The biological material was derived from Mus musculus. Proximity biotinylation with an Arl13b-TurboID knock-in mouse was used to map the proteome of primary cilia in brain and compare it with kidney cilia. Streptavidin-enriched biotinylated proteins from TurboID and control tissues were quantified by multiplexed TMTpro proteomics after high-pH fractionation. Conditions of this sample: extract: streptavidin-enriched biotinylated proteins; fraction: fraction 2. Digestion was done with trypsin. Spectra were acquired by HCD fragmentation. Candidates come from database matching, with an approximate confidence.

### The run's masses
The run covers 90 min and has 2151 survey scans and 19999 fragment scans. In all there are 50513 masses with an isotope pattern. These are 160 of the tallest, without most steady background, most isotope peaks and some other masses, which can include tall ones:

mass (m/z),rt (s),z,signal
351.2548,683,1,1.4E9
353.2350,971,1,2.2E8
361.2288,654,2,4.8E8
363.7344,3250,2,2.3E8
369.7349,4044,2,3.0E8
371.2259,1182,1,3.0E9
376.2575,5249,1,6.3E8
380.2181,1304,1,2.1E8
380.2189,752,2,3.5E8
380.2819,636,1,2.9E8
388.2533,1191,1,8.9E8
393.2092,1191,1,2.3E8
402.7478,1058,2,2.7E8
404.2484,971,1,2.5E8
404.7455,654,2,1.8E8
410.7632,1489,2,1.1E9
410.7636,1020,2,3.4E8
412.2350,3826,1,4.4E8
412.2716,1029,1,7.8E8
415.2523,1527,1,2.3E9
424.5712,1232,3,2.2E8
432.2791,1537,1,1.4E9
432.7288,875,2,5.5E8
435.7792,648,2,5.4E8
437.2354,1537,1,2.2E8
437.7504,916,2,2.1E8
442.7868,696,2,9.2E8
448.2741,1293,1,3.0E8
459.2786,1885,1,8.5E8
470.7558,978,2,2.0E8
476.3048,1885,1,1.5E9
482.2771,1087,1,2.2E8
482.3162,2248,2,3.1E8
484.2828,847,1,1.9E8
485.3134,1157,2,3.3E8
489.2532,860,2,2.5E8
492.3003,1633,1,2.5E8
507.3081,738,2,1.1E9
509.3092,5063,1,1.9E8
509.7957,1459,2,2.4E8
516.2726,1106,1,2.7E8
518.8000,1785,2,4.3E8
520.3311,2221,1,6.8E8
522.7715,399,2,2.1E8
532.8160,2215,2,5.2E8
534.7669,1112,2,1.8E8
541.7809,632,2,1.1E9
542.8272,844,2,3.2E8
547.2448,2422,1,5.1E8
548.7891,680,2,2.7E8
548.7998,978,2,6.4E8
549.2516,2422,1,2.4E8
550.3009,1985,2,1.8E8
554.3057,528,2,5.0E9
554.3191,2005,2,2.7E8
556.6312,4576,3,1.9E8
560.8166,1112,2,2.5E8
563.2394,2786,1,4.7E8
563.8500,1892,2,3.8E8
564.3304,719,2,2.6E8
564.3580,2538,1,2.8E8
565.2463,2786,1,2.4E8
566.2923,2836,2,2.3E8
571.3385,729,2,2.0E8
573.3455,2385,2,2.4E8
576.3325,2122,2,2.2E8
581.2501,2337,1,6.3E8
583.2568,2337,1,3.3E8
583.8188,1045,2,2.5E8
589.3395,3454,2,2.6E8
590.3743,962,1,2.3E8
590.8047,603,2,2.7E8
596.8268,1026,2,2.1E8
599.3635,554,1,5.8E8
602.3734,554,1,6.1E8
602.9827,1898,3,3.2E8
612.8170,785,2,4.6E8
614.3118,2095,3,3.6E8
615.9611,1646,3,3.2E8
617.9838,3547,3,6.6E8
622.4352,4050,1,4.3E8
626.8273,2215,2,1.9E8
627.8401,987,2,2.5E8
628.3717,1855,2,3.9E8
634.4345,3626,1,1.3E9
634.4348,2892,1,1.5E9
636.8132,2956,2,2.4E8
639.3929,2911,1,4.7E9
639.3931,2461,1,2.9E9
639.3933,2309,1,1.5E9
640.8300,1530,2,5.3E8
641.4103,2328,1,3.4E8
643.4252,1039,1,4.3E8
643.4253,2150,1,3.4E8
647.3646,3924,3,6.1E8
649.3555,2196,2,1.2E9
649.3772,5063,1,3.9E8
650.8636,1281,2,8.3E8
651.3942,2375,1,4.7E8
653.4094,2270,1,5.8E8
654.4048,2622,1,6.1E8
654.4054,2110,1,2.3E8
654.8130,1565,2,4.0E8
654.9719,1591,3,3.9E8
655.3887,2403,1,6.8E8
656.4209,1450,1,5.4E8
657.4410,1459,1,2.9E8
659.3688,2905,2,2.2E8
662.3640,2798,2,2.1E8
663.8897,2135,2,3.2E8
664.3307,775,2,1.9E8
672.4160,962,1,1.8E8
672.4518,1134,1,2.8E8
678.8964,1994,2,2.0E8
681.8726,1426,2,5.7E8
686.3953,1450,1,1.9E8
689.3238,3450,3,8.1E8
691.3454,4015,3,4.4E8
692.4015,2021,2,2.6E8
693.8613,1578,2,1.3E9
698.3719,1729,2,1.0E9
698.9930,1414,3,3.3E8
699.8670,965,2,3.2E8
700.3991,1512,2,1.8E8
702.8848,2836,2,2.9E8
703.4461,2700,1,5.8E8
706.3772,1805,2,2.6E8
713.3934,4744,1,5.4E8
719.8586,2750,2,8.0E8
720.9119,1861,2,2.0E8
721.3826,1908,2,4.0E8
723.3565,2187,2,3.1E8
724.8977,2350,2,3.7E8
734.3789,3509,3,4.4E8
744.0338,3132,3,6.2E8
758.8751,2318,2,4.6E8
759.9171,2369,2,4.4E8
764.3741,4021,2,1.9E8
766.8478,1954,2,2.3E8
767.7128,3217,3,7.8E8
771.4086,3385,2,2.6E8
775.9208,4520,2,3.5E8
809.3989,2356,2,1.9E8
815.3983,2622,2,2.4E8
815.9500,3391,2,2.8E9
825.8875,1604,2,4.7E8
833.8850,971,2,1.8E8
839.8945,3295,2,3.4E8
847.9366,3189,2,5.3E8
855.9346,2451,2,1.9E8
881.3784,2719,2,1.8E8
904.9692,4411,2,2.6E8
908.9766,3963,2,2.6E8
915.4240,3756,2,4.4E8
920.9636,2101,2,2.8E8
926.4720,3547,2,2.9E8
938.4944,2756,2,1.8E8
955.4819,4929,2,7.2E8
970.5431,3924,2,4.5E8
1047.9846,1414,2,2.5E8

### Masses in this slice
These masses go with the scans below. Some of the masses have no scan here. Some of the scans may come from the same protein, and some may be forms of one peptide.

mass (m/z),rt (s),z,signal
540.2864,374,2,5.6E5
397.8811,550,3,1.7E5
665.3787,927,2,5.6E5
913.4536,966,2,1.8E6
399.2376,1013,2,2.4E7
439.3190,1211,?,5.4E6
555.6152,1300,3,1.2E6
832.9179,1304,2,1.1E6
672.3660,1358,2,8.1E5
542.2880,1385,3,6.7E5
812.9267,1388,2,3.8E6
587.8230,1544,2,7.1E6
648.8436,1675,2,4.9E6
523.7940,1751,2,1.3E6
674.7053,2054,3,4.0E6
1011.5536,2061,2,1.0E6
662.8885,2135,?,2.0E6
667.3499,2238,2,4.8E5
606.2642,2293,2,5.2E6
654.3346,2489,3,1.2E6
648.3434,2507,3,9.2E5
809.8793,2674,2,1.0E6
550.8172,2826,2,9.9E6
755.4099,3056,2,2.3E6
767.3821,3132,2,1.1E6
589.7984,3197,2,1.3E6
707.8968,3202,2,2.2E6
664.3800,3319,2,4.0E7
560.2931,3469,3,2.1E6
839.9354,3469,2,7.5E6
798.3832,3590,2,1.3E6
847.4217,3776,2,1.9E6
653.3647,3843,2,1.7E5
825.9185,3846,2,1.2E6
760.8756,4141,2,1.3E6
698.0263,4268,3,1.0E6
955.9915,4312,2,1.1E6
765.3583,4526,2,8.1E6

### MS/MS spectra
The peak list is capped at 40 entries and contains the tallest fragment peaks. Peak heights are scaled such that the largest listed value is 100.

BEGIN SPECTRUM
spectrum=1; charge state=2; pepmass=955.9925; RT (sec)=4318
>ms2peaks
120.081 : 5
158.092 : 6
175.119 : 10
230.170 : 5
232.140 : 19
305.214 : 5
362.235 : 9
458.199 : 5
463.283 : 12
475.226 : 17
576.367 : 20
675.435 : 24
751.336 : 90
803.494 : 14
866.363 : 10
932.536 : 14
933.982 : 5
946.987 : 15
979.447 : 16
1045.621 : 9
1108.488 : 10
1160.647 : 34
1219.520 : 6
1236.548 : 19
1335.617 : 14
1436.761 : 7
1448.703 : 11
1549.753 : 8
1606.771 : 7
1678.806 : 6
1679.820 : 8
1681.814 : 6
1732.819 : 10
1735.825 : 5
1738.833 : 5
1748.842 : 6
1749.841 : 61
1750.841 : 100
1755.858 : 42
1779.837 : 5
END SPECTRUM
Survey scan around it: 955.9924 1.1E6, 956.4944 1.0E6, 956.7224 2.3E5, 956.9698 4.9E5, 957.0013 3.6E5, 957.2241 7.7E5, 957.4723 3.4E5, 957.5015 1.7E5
Marked peaks:
mz,ion
175.12,y1
232.14,y2
475.23,y4
751.34,y6
866.36,y7
979.45,y8
1108.49,y9
1236.55,y10
1335.62,y11
1448.70,y12
1549.75,y13
362.24,b1
463.28,b2
576.37,b3
675.44,b4
803.49,b5
932.54,b6
1045.62,b7
1160.65,b8
1436.76,b10
158.09,y1-17
458.20,y4-17
1219.52,y10-17
946.99,p-18^2
120.08,imm. F
305.21,cleaved tag
Potential peptides:
1) [TMTpro]-GTLVQELDFENEGR - 0.99
Source protein: Uncharacterized aarF domain-containing protein kinase 5 (Adck5, Q80V03)

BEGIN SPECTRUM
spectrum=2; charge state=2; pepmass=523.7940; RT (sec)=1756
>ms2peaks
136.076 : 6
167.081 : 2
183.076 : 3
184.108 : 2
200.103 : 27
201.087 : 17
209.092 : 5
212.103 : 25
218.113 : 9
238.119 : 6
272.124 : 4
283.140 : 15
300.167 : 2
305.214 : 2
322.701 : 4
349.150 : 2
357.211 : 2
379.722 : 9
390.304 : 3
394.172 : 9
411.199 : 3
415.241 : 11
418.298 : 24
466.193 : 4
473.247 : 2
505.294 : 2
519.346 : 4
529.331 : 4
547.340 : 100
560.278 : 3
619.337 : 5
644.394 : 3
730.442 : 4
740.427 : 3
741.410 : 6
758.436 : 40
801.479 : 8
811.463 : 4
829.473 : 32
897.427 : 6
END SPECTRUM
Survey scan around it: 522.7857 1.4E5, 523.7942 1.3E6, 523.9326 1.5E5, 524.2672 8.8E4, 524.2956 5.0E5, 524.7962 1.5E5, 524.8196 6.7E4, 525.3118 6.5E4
Marked peaks:
mz,ion
218.11,y2
418.30,b1
547.34,b2
644.39,b3
758.44,b4
829.47,b5
200.10,y2-18
201.09,y2-17
272.12,y3-17
529.33,b2-18
740.43,b4-18
741.41,b4-17
811.46,b5-18
390.30,a1
519.35,a2
730.44,a4
801.48,a5
184.11,int. PN-28
212.10,int. PN
283.14,int. PNA
411.20,int. PNAQ
305.21,cleaved tag
Potential peptides:
1) [TMTpro]-LEPNAQA - 0.98
Source protein: AP-2 complex subunit alpha-1 (Ap2a1, P17426)

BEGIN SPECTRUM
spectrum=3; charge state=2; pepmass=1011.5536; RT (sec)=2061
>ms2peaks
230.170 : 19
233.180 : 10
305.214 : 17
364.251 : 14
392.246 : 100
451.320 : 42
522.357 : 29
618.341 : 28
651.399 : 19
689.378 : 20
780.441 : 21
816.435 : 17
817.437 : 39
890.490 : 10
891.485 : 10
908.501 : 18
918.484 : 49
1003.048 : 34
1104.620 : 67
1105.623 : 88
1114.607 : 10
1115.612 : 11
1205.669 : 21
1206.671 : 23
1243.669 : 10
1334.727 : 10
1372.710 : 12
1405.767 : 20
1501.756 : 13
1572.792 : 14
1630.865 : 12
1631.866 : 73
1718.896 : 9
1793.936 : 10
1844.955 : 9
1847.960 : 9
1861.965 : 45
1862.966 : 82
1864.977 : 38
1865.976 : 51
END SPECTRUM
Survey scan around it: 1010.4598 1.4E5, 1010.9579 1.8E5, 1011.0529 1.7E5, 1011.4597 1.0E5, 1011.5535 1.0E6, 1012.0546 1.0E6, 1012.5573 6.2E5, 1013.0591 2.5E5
Marked peaks:
mz,ion
451.32,y1
522.36,y2
651.40,y3
780.44,y4
908.50,y5
1104.62,y7
1205.67,y8
1630.87,y12
392.25,b1
618.34,b3
689.38,b4
817.44,b5
918.48,b6
1114.61,b8
890.49,y5-18
364.25,a1
1003.05,p-17^2
305.21,cleaved tag
891.49,y5-18 iso1
1105.62,y7 iso1
1115.61,b8 iso1
1206.67,y8 iso1
Potential peptides:
1) [TMTpro]-SPEAQTPVQEEAK[TMTpro] - 0.99
Source protein: Neurofilament heavy polypeptide (Nefh, P19246)

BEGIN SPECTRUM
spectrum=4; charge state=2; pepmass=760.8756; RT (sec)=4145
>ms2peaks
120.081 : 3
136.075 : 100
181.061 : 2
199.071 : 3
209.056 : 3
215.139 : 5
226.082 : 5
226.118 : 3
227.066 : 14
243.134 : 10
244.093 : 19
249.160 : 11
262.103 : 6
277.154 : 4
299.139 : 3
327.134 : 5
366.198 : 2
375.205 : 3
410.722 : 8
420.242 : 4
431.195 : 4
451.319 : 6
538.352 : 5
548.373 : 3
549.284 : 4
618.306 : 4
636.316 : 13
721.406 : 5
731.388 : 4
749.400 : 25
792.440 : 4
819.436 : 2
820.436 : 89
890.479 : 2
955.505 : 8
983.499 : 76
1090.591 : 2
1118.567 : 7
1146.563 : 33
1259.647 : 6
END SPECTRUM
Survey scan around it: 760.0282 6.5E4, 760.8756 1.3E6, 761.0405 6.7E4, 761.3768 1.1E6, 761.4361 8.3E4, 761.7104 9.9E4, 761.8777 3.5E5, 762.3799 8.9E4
Marked peaks:
mz,ion
262.10,y2
420.24,b1
549.28,b2
636.32,b3
749.40,b4
820.44,b5
983.50,b6
1146.56,b7
1259.65,b8
244.09,y2-18
618.31,b3-18
731.39,b4-18
721.41,a4
792.44,a5
955.51,a6
1118.57,a7
215.14,int. IE-28
243.13,int. IE
249.16,int. YI-28
277.15,int. YI
299.14,int. YY-28
327.13,int. YY
136.08,imm. Y
Potential peptides:
1) [TMTpro]-DESLAYYIEN - 0.99
Source protein: Transferrin receptor protein 1 (Tfrc, Q62351)

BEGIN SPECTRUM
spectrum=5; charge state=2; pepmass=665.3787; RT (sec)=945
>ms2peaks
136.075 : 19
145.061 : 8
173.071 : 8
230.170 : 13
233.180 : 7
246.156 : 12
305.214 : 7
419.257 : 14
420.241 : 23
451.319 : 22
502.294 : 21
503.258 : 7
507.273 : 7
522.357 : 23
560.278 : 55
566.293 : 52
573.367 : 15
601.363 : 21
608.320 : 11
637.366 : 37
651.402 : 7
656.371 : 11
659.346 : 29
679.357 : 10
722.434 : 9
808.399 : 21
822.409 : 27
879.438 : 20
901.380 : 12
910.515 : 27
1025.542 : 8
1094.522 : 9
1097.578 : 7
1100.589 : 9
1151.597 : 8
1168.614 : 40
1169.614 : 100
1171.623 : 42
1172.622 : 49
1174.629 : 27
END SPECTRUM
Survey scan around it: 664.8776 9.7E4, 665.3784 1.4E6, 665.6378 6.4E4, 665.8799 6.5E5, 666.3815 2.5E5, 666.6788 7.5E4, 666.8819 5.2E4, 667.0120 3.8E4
Marked peaks:
mz,ion
451.32,y1
522.36,y2
651.40,y3
722.43,y4
910.52,y6
420.24,b1
507.27,b2
608.32,b3
679.36,b4
808.40,b5
879.44,b6
656.37,p-18^2
305.21,cleaved tag
Potential peptides:
1) [TMTpro]-DSTAEAK[TMTpro] - 0.99
Source protein: Neurofilament heavy polypeptide (Nefh, P19246)

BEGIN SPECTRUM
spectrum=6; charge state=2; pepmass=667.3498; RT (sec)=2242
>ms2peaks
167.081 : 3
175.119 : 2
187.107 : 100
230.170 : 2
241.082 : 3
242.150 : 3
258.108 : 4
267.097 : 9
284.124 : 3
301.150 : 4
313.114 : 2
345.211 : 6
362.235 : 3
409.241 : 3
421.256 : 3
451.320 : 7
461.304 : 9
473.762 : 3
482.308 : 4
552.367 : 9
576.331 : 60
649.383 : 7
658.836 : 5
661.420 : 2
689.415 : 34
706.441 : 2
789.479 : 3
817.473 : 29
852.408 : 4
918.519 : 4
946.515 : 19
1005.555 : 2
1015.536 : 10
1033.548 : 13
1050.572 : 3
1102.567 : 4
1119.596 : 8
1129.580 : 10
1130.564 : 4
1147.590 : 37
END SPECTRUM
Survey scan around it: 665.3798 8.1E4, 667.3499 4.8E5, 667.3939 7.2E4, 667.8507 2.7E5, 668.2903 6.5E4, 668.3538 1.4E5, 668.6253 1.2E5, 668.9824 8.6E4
Marked peaks: no ion series assigned
Potential peptides: unknown

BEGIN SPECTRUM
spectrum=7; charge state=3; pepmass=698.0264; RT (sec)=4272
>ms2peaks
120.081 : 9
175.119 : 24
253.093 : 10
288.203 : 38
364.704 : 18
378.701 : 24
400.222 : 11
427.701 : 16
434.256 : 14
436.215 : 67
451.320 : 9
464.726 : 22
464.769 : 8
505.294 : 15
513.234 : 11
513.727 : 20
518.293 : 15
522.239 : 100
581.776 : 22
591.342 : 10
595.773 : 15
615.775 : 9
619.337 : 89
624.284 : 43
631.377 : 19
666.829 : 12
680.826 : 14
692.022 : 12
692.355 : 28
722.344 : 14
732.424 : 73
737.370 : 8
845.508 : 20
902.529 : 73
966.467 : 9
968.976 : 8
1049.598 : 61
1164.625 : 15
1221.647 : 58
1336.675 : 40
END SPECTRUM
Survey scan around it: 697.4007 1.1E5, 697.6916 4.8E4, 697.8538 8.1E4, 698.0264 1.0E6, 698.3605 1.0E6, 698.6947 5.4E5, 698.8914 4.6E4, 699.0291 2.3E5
Marked peaks:
mz,ion
175.12,y1
288.20,y2
518.29,y4
631.38,y5
732.42,y6
845.51,y7
902.53,y8
1049.60,y9
1164.63,y10
1221.65,y11
1336.68,y12
737.37,y13^2
434.26,b1
505.29,b2
619.34,b3
378.70,b4^2
436.22,b5^2
464.73,b6^2
522.24,b7^2
595.77,b8^2
624.28,b9^2
680.83,b10^2
400.22,y3-17
427.70,b5-17^2
513.23,b7-18^2
513.73,b7-17^2
615.78,b9-17^2
722.34,b11-18^2
591.34,a3
692.02,p-18^3
692.36,p-17^3
253.09,int. HD
120.08,imm. F
Potential peptides:
1) [TMTpro]-EANHDGDFGITLTELR - 0.99
Source protein: Plasma membrane calcium-transporting ATPase 1 (Atp2b1, G5E829)

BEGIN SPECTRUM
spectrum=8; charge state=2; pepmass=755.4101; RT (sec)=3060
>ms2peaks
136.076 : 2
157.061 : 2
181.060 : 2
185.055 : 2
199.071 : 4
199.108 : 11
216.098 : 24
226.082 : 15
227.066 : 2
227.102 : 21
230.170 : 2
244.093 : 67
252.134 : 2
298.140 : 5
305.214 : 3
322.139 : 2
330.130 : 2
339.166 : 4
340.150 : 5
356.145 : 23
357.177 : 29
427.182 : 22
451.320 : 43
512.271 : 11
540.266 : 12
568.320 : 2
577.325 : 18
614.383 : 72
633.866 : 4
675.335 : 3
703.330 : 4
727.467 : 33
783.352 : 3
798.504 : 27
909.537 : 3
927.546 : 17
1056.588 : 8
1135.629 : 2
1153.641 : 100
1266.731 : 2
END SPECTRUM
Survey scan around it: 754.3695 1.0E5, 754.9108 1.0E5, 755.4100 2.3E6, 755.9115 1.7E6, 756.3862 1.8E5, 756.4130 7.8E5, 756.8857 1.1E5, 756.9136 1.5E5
Marked peaks:
mz,ion
451.32,y1
614.38,y2
727.47,y3
798.50,y4
927.55,y5
1056.59,y6
1153.64,y7
577.33,y7^2
1266.73,y8
633.87,y8^2
244.09,b2
357.18,b3
783.35,b7
909.54,y5-18
1135.63,y7-18
568.32,y7-18^2
226.08,b2-18
227.07,b2-17
339.17,b3-18
340.15,b3-17
216.10,a2
199.11,int. PE-28
227.10,int. PE
330.13,int. EEA
356.15,int. PEE
427.18,int. PEEA
540.27,int. PEEAL
703.33,int. PEEALY
136.08,imm. Y
305.21,cleaved tag
Potential peptides:
1) NEIPEEALYK[TMTpro] - 0.99
Source protein: Plasma membrane calcium-transporting ATPase 1 (Atp2b1, G5E829)

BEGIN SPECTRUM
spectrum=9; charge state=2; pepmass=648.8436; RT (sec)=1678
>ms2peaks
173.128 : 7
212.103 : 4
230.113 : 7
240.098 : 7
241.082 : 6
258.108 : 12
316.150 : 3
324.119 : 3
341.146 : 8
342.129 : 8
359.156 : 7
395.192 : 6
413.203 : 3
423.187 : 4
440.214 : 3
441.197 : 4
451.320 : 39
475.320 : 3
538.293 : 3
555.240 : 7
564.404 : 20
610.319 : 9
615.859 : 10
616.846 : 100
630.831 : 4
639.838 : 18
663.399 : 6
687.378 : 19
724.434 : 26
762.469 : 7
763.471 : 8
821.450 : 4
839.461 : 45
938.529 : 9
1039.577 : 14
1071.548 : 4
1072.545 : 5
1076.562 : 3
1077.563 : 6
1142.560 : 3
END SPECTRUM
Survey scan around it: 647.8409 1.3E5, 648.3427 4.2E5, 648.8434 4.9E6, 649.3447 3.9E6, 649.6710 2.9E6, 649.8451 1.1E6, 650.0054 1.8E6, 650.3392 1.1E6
Marked peaks:
mz,ion
451.32,y1
564.40,y2
724.43,y3
839.46,y4
938.53,y5
1039.58,y6
258.11,b2
359.16,b3
821.45,y4-18
240.10,b2-18
241.08,b2-17
341.15,b3-18
342.13,b3-17
440.21,b4-18
441.20,b4-17
555.24,b5-18
230.11,a2
639.84,p-18^2
316.15,int. TVD
Potential peptides:
1) QETVDC[Carbamidomethyl]LK[TMTpro] - 0.99
Source protein: Calcium/calmodulin-dependent protein kinase type II subunit alpha (Camk2a, P11798) (or a close relative)

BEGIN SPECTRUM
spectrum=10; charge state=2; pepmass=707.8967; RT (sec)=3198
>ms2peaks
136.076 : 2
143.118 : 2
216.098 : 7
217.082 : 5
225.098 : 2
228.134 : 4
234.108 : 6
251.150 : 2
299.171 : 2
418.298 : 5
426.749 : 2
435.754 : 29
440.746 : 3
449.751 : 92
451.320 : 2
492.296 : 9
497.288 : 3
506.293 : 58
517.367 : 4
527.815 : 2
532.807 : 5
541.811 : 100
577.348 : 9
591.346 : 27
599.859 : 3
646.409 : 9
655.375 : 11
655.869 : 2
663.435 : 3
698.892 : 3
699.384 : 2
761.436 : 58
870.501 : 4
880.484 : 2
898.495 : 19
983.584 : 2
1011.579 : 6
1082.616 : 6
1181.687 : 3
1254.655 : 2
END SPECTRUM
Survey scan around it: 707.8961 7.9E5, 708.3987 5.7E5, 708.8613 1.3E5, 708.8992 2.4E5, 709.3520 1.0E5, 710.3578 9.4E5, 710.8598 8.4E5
Marked peaks:
mz,ion
234.11,y2
418.30,b1
517.37,b2
646.41,b3
761.44,b4
898.50,b5
449.75,b5^2
1011.58,b6
506.29,b6^2
1082.62,b7
541.81,b7^2
1181.69,b8
591.35,b8^2
655.38,b9^2
216.10,y2-18
217.08,y2-17
880.48,b5-18
440.75,b5-18^2
497.29,b6-18^2
532.81,b7-18^2
870.50,a5
983.58,a6
698.89,p-18^2
699.38,p-17^2
228.13,int. VQ
251.15,int. HL
299.17,int. AVQ
Potential peptides:
1) [TMTpro]-LVEDHLAVQS - 0.99
Source protein: 2-oxoglutarate dehydrogenase complex component E1 (Ogdh, Q60597)

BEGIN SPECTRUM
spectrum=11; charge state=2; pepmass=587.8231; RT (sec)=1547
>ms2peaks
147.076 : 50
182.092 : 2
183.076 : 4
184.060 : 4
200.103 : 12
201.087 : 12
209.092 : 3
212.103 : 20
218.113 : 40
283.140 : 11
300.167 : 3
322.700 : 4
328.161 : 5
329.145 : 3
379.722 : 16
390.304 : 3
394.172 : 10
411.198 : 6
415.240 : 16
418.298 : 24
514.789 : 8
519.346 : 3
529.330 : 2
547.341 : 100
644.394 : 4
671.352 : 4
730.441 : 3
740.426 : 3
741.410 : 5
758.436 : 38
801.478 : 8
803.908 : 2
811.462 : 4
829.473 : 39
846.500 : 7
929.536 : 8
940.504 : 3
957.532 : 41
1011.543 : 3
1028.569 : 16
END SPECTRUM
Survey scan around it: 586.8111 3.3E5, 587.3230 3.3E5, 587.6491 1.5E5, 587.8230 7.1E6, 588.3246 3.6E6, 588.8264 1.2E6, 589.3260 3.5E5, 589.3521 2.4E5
Relative to scan 2, the neutral mass is about 128.06 Da heavier. The peaks in common include that scan's b1, b2, b3, b4 and b5.
Marked peaks:
mz,ion
147.08,y1
218.11,y2
418.30,b1
547.34,b2
644.39,b3
758.44,b4
829.47,b5
957.53,b6
1028.57,b7
200.10,y2-18
201.09,y2-17
328.16,y3-18
329.15,y3-17
529.33,b2-18
740.43,b4-18
741.41,b4-17
811.46,b5-18
940.50,b6-17
1011.54,b7-17
390.30,a1
519.35,a2
730.44,a4
801.48,a5
929.54,a6
212.10,int. PN
283.14,int. PNA
411.20,int. PNAQ
Potential peptides:
1) [TMTpro]-LEPNAQAQ - 0.99
Source protein: AP-2 complex subunit alpha-1 (Ap2a1, P17426)

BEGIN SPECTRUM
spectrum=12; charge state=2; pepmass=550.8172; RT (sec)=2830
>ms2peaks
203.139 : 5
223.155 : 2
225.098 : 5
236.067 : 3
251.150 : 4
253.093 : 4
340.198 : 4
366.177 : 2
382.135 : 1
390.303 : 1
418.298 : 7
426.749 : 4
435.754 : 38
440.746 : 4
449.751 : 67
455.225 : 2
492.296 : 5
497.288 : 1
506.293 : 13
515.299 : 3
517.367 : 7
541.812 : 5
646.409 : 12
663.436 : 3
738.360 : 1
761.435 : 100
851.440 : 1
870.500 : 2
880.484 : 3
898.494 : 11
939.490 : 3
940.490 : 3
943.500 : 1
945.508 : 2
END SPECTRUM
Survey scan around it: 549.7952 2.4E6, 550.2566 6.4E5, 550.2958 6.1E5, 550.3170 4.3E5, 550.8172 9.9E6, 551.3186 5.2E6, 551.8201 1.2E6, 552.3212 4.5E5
Against scan 10, the neutral mass is about 314.16 Da lighter. Recurring here: that scan's b1, b2, b3, b4, b5, b5^2 and b6^2.
Marked peaks:
mz,ion
203.14,y2
340.20,y3
455.23,y4
418.30,b1
517.37,b2
646.41,b3
761.44,b4
898.49,b5
449.75,b5^2
506.29,b6^2
880.48,b5-18
440.75,b5-18^2
497.29,b6-18^2
390.30,a1
870.50,a5
541.81,p-18^2
223.16,int. HL-28
225.10,int. DH-28
251.15,int. HL
253.09,int. DH
366.18,int. DHL
382.14,int. EDH
Potential peptides:
1) [TMTpro]-LVEDHLA - 0.99
Source protein: 2-oxoglutarate dehydrogenase complex component E1 (Ogdh, Q60597)

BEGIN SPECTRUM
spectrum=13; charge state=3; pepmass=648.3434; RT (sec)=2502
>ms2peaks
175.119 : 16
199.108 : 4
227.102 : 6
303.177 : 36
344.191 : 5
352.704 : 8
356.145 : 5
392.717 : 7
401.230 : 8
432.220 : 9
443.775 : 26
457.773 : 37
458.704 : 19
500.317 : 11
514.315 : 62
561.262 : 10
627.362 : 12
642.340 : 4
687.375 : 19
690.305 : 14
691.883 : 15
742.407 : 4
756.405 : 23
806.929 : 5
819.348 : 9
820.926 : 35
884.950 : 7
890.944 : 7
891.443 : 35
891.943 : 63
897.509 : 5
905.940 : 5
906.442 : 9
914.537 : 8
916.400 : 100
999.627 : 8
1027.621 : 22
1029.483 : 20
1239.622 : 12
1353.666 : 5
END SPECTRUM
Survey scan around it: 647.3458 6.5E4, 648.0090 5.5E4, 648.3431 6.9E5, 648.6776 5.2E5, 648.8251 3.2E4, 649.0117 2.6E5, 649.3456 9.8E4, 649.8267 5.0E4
Marked peaks:
mz,ion
175.12,y1
303.18,y2
432.22,y3
561.26,y4
690.31,y5
819.35,y6
916.40,y7
458.70,y7^2
1029.48,y8
1239.62,y10
1353.67,y11
352.70,b3^2
401.23,b4^2
914.54,b5
457.77,b5^2
1027.62,b6
514.32,b6^2
627.36,b8^2
691.88,b9^2
756.41,b10^2
820.93,b11^2
884.95,b12^2
687.38,b3-17
344.19,b3-17^2
392.72,b4-17^2
897.51,b5-17
999.63,a6
642.34,p-18^3
199.11,int. PE-28
227.10,int. PE
356.15,int. PEE
Potential peptides:
1) [TMTpro]-RENPLLPEEEEQR - 0.99
Source protein: Eukaryotic translation initiation factor 4 gamma 2 (Eif4g2, Q62448)

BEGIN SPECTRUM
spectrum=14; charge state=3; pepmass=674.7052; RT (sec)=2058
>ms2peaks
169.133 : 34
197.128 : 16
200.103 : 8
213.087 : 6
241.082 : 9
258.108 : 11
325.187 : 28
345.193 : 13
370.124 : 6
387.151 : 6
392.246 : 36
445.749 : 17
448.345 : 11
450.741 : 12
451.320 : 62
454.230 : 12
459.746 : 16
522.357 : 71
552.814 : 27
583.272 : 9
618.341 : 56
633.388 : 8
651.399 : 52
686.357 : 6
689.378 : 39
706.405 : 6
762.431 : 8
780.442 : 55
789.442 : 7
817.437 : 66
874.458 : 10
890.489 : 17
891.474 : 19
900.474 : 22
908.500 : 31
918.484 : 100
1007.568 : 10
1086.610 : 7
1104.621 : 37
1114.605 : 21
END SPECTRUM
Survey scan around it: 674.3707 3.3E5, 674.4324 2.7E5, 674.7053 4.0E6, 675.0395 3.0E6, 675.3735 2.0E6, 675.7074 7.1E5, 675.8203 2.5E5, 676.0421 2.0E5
Same neutral mass as scan 3, at another charge and at about the same time. Recurring here: scan 3's b6, b8, y1, y2, y3, y4, y5 and y7.
Marked peaks:
mz,ion
451.32,y1
522.36,y2
651.40,y3
780.44,y4
908.50,y5
1007.57,y6
1104.62,y7
552.81,y7^2
392.25,b1
618.34,b3
689.38,b4
817.44,b5
918.48,b6
1114.61,b8
633.39,y3-18
762.43,y4-18
890.49,y5-18
891.47,y5-17
445.75,y5-18^2
1086.61,y7-18
900.47,b6-18
789.44,a5
169.13,int. PV-28
197.13,int. PV
200.10,int. AQ
258.11,int. QE
325.19,int. PVQ
387.15,int. QEE
454.23,int. PVQE
583.27,int. PVQEE
Potential peptides:
1) [TMTpro]-SPEAQTPVQEEAK[TMTpro] - 0.99
Source protein: Neurofilament heavy polypeptide (Nefh, P19246)

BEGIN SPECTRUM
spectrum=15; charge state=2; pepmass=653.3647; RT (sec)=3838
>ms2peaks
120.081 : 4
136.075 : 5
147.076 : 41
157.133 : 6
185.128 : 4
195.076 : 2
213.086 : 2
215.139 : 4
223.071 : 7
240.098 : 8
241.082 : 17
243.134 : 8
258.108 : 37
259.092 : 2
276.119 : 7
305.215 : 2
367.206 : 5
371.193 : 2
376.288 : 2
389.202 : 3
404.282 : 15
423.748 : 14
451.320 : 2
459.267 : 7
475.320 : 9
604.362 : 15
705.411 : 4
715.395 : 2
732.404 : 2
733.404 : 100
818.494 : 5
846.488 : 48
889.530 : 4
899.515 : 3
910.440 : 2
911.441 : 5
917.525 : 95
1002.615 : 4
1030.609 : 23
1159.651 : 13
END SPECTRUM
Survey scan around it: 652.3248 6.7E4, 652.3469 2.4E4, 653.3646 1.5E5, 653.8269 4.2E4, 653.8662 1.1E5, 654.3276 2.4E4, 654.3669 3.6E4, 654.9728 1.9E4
Marked peaks:
mz,ion
147.08,y1
276.12,y2
389.20,y3
404.28,b1
475.32,b2
604.36,b3
733.40,b4
846.49,b5
917.53,b6
1030.61,b7
1159.65,b8
258.11,y2-18
259.09,y2-17
371.19,y3-18
715.40,b4-18
899.52,b6-18
376.29,a1
705.41,a4
818.49,a5
889.53,a6
1002.62,a7
157.13,int. LA-28
185.13,int. LA
215.14,int. EL-28
243.13,int. EL
305.22,cleaved tag
Potential peptides:
1) [TMTpro]-VAEELALEQ - 0.99
Source protein: MICOS complex subunit Mic19 (Chchd3, Q9CRB9)

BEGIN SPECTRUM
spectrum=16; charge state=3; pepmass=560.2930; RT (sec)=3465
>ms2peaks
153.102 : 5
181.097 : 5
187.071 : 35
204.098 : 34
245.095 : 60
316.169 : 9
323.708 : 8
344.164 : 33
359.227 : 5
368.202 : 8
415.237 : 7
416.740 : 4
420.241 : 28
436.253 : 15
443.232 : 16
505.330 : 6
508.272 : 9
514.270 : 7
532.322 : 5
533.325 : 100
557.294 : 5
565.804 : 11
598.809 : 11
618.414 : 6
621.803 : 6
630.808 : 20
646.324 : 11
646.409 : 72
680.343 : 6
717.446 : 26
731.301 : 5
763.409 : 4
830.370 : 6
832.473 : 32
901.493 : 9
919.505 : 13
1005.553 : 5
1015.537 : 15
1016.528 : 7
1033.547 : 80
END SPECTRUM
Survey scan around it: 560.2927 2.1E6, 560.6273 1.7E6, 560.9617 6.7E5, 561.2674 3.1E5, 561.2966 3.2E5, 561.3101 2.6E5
Marked peaks:
mz,ion
204.10,y2
646.32,y6
420.24,b1
533.33,b2
646.41,b3
717.45,b4
832.47,b5
919.51,b6
1033.55,b7
187.07,y2-17
830.37,y8-17
901.49,b6-18
1015.54,b7-18
1016.53,b7-17
505.33,a2
618.41,a3
1005.55,a7
245.10,int. PM[Oxidation]
344.16,int. PM[Oxidation]V
443.23,int. PM[Oxidation]VV
514.27,int. PM[Oxidation]VVA
Potential peptides:
1) [TMTpro]-DLIADSNPM[Oxidation]VVAN - 0.99
Source protein: AP-2 complex subunit beta (Ap2b1, Q9DBG3)

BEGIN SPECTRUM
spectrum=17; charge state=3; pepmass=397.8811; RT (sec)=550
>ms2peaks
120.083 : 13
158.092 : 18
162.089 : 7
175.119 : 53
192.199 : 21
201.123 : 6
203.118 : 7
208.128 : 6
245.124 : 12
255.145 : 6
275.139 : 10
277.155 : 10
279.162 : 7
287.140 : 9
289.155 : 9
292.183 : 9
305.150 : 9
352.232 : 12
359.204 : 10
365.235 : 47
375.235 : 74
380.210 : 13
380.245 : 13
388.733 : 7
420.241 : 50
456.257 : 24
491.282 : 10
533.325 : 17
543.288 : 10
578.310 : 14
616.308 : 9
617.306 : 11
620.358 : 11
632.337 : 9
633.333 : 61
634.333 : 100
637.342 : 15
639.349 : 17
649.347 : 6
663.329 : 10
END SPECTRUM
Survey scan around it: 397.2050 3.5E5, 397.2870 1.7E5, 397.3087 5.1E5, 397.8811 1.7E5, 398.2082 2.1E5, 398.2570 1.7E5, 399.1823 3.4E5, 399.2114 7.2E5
Marked peaks:
mz,ion
175.12,y1
359.20,y3
456.26,y4
543.29,y5
491.28,b2
578.31,b3
649.35,b4
158.09,y1-17
255.15,y2-17
Potential peptides:
1) [TMTpro]-ADSASPSPR - 0.98
Source protein: G protein-regulated inducer of neurite outgrowth 1 (Gprin1, Q3UNH4)

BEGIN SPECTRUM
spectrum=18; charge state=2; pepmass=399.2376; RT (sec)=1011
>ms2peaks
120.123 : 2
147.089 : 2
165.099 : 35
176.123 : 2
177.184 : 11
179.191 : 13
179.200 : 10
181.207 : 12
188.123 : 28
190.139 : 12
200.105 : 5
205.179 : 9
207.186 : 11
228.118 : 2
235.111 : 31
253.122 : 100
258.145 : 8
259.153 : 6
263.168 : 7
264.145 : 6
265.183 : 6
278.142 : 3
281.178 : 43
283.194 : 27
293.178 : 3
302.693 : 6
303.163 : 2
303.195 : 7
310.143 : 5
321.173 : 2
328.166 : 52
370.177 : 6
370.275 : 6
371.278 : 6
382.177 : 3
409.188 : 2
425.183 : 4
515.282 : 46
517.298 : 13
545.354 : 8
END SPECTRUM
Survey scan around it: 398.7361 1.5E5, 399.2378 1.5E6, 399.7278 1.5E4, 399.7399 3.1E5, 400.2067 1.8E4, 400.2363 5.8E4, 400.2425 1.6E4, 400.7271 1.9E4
Marked peaks: no ion series assigned
Potential peptides: unidentified

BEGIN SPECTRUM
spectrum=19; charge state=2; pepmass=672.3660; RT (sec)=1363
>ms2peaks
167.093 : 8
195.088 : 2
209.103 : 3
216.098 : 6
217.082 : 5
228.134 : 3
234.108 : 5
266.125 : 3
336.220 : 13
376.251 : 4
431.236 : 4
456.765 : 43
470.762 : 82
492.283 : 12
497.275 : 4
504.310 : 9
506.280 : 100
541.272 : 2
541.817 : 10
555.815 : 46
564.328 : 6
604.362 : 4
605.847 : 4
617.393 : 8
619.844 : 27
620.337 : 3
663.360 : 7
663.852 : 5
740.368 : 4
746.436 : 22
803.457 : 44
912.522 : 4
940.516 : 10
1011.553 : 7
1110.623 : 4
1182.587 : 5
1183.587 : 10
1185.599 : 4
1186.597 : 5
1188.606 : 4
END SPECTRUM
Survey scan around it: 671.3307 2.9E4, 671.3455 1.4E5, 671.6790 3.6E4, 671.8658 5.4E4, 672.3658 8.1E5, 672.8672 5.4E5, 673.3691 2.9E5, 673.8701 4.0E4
Marked peaks:
mz,ion
234.11,y2
541.27,y5
376.25,b1
504.31,b2
617.39,b3
746.44,b4
803.46,b5
940.52,b6
470.76,b6^2
1011.55,b7
506.28,b7^2
1110.62,b8
555.82,b8^2
619.84,b9^2
216.10,y2-18
217.08,y2-17
497.28,b7-18^2
912.52,a6
663.36,p-18^2
663.85,p-17^2
167.09,int. GH-28
195.09,int. GH
209.10,int. HA
228.13,int. VQ
266.13,int. GHA
Potential peptides:
1) [TMTpro]-AQLEGHAVQS - 0.99
Source protein: Neurofilament heavy polypeptide (Nefh, P19246)

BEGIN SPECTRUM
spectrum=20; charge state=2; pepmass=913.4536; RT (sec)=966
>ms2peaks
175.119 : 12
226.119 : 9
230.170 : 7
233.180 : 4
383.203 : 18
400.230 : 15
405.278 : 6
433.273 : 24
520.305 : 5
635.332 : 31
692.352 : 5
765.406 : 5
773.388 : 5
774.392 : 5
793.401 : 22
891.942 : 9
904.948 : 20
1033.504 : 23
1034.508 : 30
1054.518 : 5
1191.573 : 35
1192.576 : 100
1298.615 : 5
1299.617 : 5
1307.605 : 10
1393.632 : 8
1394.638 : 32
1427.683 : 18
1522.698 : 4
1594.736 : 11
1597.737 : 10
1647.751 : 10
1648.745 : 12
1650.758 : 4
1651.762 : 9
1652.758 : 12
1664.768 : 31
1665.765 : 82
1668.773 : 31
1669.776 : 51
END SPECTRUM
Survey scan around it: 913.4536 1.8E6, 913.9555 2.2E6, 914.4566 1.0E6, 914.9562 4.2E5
Marked peaks:
mz,ion
175.12,y1
400.23,y3
773.39,y7
1033.50,y9
1191.57,y11
1393.63,y13
433.27,b1
520.31,b2
635.33,b3
692.35,b4
793.40,b5
1298.62,b10
383.20,y3-17
405.28,a1
765.41,a5
1034.51,y9 iso1
1299.62,b10 iso1
Potential peptides:
1) [TMTpro]-QSDGTPYSSAQPQR - 0.99
Source protein: G protein-regulated inducer of neurite outgrowth 1 (Gprin1, Q3UNH4)

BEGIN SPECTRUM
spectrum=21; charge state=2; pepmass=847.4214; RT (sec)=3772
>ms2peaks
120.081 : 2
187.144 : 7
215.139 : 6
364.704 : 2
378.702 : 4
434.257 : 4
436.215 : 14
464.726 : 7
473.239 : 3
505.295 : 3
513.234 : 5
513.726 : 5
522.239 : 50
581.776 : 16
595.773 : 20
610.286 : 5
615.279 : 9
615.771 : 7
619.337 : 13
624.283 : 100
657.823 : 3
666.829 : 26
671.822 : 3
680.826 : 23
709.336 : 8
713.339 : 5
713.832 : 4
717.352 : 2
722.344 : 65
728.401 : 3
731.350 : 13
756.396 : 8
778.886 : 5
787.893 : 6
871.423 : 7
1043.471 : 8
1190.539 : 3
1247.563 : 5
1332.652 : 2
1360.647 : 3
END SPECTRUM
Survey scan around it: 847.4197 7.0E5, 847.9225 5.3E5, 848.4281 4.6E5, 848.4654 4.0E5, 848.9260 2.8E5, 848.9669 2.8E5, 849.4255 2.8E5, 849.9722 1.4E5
Against scan 7, the neutral mass is about 398.23 Da lighter. Shared peaks include scan 7's b1, b2, b3, b6^2, b7^2, b8^2, b9^2 and b10^2.
Marked peaks:
mz,ion
434.26,b1
505.30,b2
619.34,b3
756.40,b4
871.42,b5
464.73,b6^2
1043.47,b7
522.24,b7^2
1190.54,b8
595.77,b8^2
1247.56,b9
624.28,b9^2
1360.65,b10
680.83,b10^2
731.35,b11^2
787.89,b12^2
215.14,y2-18
513.23,b7-18^2
513.73,b7-17^2
615.28,b9-18^2
615.77,b9-17^2
671.82,b10-18^2
722.34,b11-18^2
778.89,b12-18^2
728.40,a4
1332.65,a10
120.08,imm. F
Potential peptides:
1) [TMTpro]-EANHDGDFGITLT - 0.99
Source protein: Plasma membrane calcium-transporting ATPase 1 (Atp2b1, G5E829)

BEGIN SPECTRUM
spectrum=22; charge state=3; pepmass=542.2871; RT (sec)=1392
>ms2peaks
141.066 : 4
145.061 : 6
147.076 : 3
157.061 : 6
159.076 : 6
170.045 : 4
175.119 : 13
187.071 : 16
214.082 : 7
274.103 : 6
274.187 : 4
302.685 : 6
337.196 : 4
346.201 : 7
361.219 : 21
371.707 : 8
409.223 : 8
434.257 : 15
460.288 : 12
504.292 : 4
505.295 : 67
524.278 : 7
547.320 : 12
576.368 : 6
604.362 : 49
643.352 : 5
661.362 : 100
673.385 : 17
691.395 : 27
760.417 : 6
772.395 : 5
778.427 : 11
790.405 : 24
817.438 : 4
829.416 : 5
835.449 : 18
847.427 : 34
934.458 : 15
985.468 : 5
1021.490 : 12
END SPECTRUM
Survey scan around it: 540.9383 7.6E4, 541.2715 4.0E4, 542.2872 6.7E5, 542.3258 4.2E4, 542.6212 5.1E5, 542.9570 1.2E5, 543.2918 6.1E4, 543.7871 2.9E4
Marked peaks:
mz,ion
175.12,y1
274.19,y2
361.22,y3
460.29,y4
547.32,y5
661.36,y7
790.41,y8
847.43,y9
934.46,y10
1021.49,y11
434.26,b1
505.30,b2
604.36,b3
691.40,b4
778.43,b5
835.45,b6
643.35,y7-18
772.40,y8-18
829.42,y9-18
673.39,b4-18
760.42,b5-18
817.44,b6-18
576.37,a3
145.06,int. SG
159.08,int. GE-28
187.07,int. GE
274.10,int. SGE
Potential peptides:
1) [TMTpro]-EAVSSGEGGSVSVR - 0.99
Source protein: G protein-regulated inducer of neurite outgrowth 1 (Gprin1, Q3UNH4)

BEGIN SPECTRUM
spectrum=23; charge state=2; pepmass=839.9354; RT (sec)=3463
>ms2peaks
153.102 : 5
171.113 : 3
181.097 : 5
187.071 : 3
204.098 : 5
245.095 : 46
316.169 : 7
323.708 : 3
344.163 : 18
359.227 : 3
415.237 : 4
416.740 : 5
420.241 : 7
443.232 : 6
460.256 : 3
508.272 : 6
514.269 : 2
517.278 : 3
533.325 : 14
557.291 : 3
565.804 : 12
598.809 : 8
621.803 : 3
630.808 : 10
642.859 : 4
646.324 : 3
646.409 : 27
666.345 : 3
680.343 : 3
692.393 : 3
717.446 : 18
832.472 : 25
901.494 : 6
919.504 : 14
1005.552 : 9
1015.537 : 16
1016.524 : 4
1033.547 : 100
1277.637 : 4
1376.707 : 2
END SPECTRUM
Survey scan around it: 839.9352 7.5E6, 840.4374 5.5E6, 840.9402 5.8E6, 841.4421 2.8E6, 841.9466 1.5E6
Same neutral mass as scan 16, in a different charge state and at about the same time. Shared peaks include that scan's b2, b3, b4, b5, b6, b7, y2 and y6.
Marked peaks:
mz,ion
204.10,y2
646.32,y6
420.24,b1
533.33,b2
646.41,b3
717.45,b4
832.47,b5
919.50,b6
1033.55,b7
1277.64,b9
1376.71,b10
187.07,y2-17
901.49,b6-18
1015.54,b7-18
1016.52,b7-17
1005.55,a7
171.11,int. VA
245.10,int. PM[Oxidation]
344.16,int. PM[Oxidation]V
443.23,int. PM[Oxidation]VV
514.27,int. PM[Oxidation]VVA
Potential peptides:
1) [TMTpro]-DLIADSNPM[Oxidation]VVAN - 0.99
Source protein: AP-2 complex subunit beta (Ap2b1, Q9DBG3)

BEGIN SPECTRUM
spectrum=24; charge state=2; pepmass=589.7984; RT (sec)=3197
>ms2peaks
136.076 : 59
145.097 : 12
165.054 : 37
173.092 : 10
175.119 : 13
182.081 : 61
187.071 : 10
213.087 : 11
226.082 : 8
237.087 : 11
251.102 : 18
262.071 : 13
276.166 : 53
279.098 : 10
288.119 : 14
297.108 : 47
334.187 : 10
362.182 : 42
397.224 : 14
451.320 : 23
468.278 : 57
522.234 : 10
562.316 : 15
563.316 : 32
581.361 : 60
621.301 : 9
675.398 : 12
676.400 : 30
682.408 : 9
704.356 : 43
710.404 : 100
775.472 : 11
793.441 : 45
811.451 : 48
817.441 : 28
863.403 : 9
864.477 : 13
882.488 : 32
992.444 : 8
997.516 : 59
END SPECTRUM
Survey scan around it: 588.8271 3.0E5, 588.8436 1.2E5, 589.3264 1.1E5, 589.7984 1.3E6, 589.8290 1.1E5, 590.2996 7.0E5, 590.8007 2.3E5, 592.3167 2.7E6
Marked peaks:
mz,ion
182.08,y1
297.11,y2
468.28,b1
581.36,b2
710.40,b3
811.45,b4
882.49,b5
997.52,b6
279.10,y2-18
793.44,b4-18
864.48,b5-18
682.41,a3
145.10,int. TA-28
173.09,int. TA
187.07,int. AD
288.12,int. TAD
136.08,imm. Y
Potential peptides:
1) [TMTpro]-YLETADY - 0.99
Source protein: AP-2 complex subunit alpha-1 (Ap2a1, P17426) (or a close relative)

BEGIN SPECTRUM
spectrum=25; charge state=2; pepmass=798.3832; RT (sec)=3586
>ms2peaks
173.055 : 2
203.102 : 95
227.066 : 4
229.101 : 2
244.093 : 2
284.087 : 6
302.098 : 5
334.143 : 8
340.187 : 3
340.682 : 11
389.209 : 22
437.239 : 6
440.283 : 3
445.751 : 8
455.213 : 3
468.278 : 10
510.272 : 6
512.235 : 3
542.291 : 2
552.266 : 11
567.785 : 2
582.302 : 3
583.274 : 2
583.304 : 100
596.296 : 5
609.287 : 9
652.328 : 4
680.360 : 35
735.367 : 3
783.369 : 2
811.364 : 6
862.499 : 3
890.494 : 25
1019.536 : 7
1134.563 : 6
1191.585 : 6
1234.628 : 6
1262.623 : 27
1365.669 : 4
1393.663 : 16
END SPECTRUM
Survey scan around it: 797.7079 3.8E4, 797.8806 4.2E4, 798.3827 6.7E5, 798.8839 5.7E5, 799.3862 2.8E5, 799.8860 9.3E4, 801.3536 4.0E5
Marked peaks:
mz,ion
203.10,y2
334.14,y3
468.28,b1
583.30,b2
680.36,b3
890.49,b5
1019.54,b6
1134.56,b7
1191.59,b8
1262.62,b9
1393.66,b10
440.28,a1
862.50,a5
1234.63,a9
1365.67,a10
173.06,int. DG
229.10,int. MP
244.09,int. DGA
284.09,int. EDG-18
302.10,int. EDG
340.19,int. PLE
437.24,int. PPLE
455.21,int. PLED
512.24,int. PLEDG
552.27,int. PPLED
583.27,int. PLEDGA
609.29,int. PPLEDG
Potential peptides:
1) [TMTpro]-YDPPLEDGAMPS - 0.99
Source protein: F-actin-capping protein subunit beta (Capzb, P47757)

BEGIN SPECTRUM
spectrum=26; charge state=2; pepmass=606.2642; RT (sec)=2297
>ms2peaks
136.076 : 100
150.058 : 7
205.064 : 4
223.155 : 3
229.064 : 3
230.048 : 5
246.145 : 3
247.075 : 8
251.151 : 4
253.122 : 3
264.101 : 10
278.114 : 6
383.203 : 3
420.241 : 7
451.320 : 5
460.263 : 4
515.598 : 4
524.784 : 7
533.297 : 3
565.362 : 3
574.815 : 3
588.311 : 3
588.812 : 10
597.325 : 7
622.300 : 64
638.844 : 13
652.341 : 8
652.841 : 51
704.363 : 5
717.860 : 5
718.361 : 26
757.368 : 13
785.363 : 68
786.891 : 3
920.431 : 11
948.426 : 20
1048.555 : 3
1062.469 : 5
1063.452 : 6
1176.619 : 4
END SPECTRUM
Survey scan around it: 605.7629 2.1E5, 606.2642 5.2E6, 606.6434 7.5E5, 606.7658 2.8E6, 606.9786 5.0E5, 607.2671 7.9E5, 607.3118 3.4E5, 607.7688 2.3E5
Marked peaks:
mz,ion
150.06,y1
264.10,y2
420.24,b1
622.30,b3
785.36,b4
948.43,b5
1062.47,b6
247.08,y2-17
757.37,a4
920.43,a5
278.11,int. YN
136.08,imm. Y
Potential peptides:
1) [TMTpro]-DSDYYNM - 0.95
Source protein: AP-2 complex subunit beta (Ap2b1, Q9DBG3)

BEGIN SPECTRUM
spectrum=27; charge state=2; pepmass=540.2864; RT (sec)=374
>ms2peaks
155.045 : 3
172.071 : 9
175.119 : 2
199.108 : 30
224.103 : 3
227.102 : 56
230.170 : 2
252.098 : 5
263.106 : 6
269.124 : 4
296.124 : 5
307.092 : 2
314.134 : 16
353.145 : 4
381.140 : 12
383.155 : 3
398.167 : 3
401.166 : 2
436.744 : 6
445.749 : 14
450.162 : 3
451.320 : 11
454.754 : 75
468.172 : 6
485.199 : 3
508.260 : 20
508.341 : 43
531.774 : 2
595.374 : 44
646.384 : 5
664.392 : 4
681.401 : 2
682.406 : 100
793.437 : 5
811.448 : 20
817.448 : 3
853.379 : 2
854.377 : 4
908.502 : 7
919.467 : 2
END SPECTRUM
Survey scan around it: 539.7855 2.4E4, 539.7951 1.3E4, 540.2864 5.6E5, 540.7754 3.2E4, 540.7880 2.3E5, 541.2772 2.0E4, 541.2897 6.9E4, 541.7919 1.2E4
Marked peaks:
mz,ion
451.32,y1
508.34,y2
595.37,y3
682.41,y4
811.45,y5
908.50,y6
454.75,y6^2
172.07,b2
269.12,b3
398.17,b4
485.20,b5
664.39,y4-18
793.44,y5-18
445.75,y6-18^2
155.05,b2-17
252.10,b3-17
381.14,b4-17
468.17,b5-17
531.77,p-17^2
199.11,int. PE-28
227.10,int. PE
296.12,int. PES-18
314.13,int. PES
401.17,int. PESS
Potential peptides:
1) GNPESSGK[TMTpro] - 0.99
Source protein: G protein-regulated inducer of neurite outgrowth 1 (Gprin1, Q3UNH4)

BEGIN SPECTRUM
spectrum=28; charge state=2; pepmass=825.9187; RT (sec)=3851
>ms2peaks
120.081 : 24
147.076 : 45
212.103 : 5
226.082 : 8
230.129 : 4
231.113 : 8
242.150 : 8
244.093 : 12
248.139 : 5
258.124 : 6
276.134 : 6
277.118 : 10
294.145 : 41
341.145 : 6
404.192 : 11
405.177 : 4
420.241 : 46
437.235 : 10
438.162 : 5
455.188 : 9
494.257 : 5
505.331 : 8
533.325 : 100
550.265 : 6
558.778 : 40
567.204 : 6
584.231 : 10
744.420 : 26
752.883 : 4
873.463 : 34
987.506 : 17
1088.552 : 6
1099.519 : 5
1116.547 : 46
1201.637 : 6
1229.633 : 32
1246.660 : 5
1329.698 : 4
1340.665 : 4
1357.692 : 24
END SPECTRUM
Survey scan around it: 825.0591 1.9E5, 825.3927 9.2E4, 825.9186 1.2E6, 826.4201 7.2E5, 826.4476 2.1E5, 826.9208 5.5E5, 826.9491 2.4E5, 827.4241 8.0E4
Marked peaks:
mz,ion
147.08,y1
294.15,y2
420.24,b1
533.33,b2
744.42,b4
873.46,b5
987.51,b6
1116.55,b7
1229.63,b8
1357.69,b9
276.13,y2-18
277.12,y2-17
404.19,y3-18
405.18,y3-17
1099.52,b7-17
1340.67,b9-17
505.33,a2
1088.55,a7
1201.64,a8
1329.70,a9
212.10,int. PN
226.08,int. NE-18
242.15,int. LQ
244.09,int. NE
341.15,int. PNE
455.19,int. PNEN
584.23,int. PNENE
120.08,imm. F
Potential peptides:
1) [TMTpro]-DIPNENELQFQ - 0.99
Source protein: AP-2 complex subunit beta (Ap2b1, Q9DBG3)

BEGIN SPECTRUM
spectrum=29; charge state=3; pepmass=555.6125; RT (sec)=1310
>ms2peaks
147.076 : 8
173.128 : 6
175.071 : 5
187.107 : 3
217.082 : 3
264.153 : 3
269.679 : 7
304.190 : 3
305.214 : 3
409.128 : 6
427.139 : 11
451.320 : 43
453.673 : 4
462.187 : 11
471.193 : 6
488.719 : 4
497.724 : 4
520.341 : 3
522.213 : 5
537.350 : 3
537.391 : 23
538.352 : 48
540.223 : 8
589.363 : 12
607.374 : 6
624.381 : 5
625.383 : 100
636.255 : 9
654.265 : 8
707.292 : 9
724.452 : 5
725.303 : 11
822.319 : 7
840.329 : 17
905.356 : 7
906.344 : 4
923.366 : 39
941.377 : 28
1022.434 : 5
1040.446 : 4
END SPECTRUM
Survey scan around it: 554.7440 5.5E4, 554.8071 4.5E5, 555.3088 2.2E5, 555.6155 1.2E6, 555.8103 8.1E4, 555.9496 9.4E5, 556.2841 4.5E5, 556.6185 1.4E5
Marked peaks:
mz,ion
451.32,y1
538.35,y2
269.68,y2^2
625.38,y3
724.45,y4
427.14,b3
540.22,b4
654.27,b5
725.30,b6
840.33,b7
941.38,b8
471.19,b8^2
1040.45,b9
520.34,y2-18
607.37,y3-18
304.19,y3-18^2
409.13,b3-18
522.21,b4-18
636.26,b5-18
707.29,b6-18
822.32,b7-18
923.37,b8-18
462.19,b8-18^2
1022.43,b9-18
147.08,int. SS-28
175.07,int. SS
187.11,int. VS
217.08,int. DT
305.21,cleaved tag
Potential peptides:
1) EC[Carbamidomethyl]HLNADTVSSK[TMTpro] - 0.99
Source protein: AP-2 complex subunit beta (Ap2b1, Q9DBG3)

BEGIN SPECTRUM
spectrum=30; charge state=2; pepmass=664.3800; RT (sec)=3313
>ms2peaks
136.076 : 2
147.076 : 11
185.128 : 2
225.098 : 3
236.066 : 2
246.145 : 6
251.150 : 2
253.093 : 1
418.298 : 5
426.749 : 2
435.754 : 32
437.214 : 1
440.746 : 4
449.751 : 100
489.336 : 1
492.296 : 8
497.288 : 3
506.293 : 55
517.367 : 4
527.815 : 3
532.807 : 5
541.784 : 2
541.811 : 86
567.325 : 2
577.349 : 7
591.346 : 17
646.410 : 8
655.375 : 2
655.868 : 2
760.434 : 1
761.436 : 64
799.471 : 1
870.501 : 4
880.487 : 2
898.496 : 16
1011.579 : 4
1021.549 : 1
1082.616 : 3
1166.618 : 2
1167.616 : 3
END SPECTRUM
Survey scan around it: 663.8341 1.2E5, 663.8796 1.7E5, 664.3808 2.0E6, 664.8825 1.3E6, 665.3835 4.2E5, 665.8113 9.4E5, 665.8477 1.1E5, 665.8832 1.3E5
Compared with scan 10, this peptide measures about 87.03 Da lighter. Recurring here: that scan's b4, b5, b5^2, b6, b6^2, b7, b7^2 and b8^2. Shifted by that mass: that scan's y2 to 147.08 (y1 here).
Marked peaks:
mz,ion
147.08,y1
246.15,y2
567.33,y5
418.30,b1
517.37,b2
646.41,b3
761.44,b4
898.50,b5
449.75,b5^2
1011.58,b6
506.29,b6^2
1082.62,b7
541.81,b7^2
591.35,b8^2
880.49,b5-18
440.75,b5-18^2
497.29,b6-18^2
532.81,b7-18^2
870.50,a5
655.38,p-18^2
655.87,p-17^2
185.13,int. LA
225.10,int. DH-28
251.15,int. HL
253.09,int. DH
437.21,int. DHLA
Potential peptides:
1) [TMTpro]-LVEDHLAVQ - 0.99
Source protein: 2-oxoglutarate dehydrogenase complex component E1 (Ogdh, Q60597)

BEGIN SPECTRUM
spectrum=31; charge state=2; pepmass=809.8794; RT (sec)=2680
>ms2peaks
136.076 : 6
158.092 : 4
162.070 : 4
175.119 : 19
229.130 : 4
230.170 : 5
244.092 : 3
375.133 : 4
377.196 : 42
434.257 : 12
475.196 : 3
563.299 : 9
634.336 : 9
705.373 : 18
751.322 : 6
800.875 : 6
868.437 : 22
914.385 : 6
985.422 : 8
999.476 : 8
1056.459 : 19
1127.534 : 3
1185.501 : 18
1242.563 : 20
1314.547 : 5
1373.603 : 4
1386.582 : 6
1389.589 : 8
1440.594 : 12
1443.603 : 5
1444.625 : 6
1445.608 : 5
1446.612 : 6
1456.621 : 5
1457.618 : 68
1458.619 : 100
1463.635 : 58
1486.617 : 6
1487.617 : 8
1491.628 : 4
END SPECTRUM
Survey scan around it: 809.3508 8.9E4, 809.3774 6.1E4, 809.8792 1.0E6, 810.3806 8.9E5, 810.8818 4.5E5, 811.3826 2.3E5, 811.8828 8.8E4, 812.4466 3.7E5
Marked peaks:
mz,ion
175.12,y1
377.20,y3
751.32,y6
914.39,y7
985.42,y8
1056.46,y9
1185.50,y10
434.26,b1
563.30,b2
634.34,b3
705.37,b4
868.44,b5
999.48,b6
1127.53,b7
1242.56,b8
1373.60,b9
158.09,y1-17
229.13,y2-17
475.20,y4-17
800.88,p-18^2
244.09,int. QD
375.13,int. MQD
136.08,imm. Y
Potential peptides:
1) [TMTpro]-EEAAYMQDMAR - 0.99
Source protein: Uncharacterized aarF domain-containing protein kinase 5 (Adck5, Q80V03)

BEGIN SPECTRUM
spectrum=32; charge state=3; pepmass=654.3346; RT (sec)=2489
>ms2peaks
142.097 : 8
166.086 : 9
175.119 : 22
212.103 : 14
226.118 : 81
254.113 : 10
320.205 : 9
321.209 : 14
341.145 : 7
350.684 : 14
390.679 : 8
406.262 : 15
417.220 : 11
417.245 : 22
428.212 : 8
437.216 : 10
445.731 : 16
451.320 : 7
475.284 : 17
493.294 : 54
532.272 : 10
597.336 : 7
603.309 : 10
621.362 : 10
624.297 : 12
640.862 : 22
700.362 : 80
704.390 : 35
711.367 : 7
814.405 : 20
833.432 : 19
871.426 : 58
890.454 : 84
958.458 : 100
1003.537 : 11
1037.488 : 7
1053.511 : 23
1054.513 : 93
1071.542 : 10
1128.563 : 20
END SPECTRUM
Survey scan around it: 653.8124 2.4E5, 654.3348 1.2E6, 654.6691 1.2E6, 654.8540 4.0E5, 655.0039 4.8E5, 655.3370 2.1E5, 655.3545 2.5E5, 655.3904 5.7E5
Marked peaks:
mz,ion
175.12,y1
417.25,y3
532.27,y4
603.31,y5
700.36,y6
350.68,y6^2
814.41,y7
871.43,y8
958.46,y9
1071.54,y10
1128.56,y11
406.26,b1
493.29,b2
704.39,b4
833.43,b5
890.45,b6
1003.54,b7
1054.51,y10-17
475.28,b2-18
212.10,int. PN
341.15,int. PNE
Potential peptides:
1) [TMTpro]-TSPNEGLSGNPADLER - 0.99
Source protein: Plasma membrane calcium-transporting ATPase 1 (Atp2b1, G5E829)

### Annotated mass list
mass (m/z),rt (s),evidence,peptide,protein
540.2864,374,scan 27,GNPESSGK[TMTpro],Gprin1
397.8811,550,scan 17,[TMTpro]-ADSASPSPR,Gprin1
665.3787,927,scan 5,[TMTpro]-DSTAEAK[TMTpro],Nefh
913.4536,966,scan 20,[TMTpro]-QSDGTPYSSAQPQR,Gprin1
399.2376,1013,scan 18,unlabelled,-
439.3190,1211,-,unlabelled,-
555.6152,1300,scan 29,EC[Carbamidomethyl]HLNADTVSSK[TMTpro],Ap2b1
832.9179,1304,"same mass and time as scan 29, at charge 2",EC[Carbamidomethyl]HLNADTVSSK[TMTpro],Ap2b1
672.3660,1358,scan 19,[TMTpro]-AQLEGHAVQS,Nefh
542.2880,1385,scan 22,[TMTpro]-EAVSSGEGGSVSVR,Gprin1
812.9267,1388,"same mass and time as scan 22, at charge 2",[TMTpro]-EAVSSGEGGSVSVR,Gprin1
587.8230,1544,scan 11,[TMTpro]-LEPNAQAQ,Ap2a1
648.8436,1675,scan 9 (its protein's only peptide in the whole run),QETVDC[Carbamidomethyl]LK[TMTpro],Camk2a (or a close relative) (rests on one peptide)
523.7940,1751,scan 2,[TMTpro]-LEPNAQA,Ap2a1
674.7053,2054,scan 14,[TMTpro]-SPEAQTPVQEEAK[TMTpro],Nefh
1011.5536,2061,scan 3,[TMTpro]-SPEAQTPVQEEAK[TMTpro],Nefh
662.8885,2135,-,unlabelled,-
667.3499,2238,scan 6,unlabelled,-
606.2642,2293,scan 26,[TMTpro]-DSDYYNM,Ap2b1
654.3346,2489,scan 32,[TMTpro]-TSPNEGLSGNPADLER,Atp2b1
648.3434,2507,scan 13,[TMTpro]-RENPLLPEEEEQR,Eif4g2
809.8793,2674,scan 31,[TMTpro]-EEAAYMQDMAR,Adck5
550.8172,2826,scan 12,[TMTpro]-LVEDHLA,Ogdh
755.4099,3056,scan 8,NEIPEEALYK[TMTpro],Atp2b1
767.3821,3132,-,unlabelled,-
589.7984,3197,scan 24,[TMTpro]-YLETADY,Ap2a1 (or a close relative)
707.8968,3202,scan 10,[TMTpro]-LVEDHLAVQS,Ogdh
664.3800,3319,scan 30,[TMTpro]-LVEDHLAVQ,Ogdh
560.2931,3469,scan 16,[TMTpro]-DLIADSNPM[Oxidation]VVAN,Ap2b1
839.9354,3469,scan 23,[TMTpro]-DLIADSNPM[Oxidation]VVAN,Ap2b1
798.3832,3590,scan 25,[TMTpro]-YDPPLEDGAMPS,Capzb
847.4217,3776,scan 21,[TMTpro]-EANHDGDFGITLT,Atp2b1
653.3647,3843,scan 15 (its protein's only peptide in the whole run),[TMTpro]-VAEELALEQ,Chchd3 (rests on one peptide)
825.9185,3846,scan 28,[TMTpro]-DIPNENELQFQ,Ap2b1
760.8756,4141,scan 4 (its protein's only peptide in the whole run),[TMTpro]-DESLAYYIEN,Tfrc (rests on one peptide)
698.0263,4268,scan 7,[TMTpro]-EANHDGDFGITLTELR,Atp2b1
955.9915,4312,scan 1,[TMTpro]-GTLVQELDFENEGR,Adck5
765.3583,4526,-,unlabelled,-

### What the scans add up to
- Scans 1 and 31: 2 peptides of Uncharacterized aarF domain-containing protein kinase 5 (Adck5, Q80V03). These scans cover residues 270-283 and 450-460 of its 582 residues.
- Scans 2, 11 and 24: 3 peptides of AP-2 complex subunit alpha-1 (Ap2a1, P17426). These scans cover residues 412-418 and 945-952 of its 977 residues. 1 of the peptides could also come from a close relative.
- Scans 3, 5, 14 and 19: 3 peptides of Neurofilament heavy polypeptide (Nefh, P19246). These scans cover residues 274-283, 834-846 and 946-952 of its 1090 residues.
- Scans 7, 8, 21 and 32: 4 peptides of Plasma membrane calcium-transporting ATPase 1 (Atp2b1, G5E829). These scans cover residues 20-35, 65-80 and 565-574 of its 1220 residues.
- Scans 10, 12 and 30: 3 peptides of 2-oxoglutarate dehydrogenase complex component E1 (Ogdh, Q60597). These scans cover residues 123-132 of its 1023 residues.
- Scans 16, 23, 26, 28 and 29: 4 peptides of AP-2 complex subunit beta (Ap2b1, Q9DBG3). These scans cover residues 167-179, 273-279, 843-853 and 856-867 of its 937 residues.
- Scans 17, 20, 22 and 27: 4 peptides of G protein-regulated inducer of neurite outgrowth 1 (Gprin1, Q3UNH4). These scans cover residues 312-325, 420-427, 616-624 and 648-661 of its 932 residues.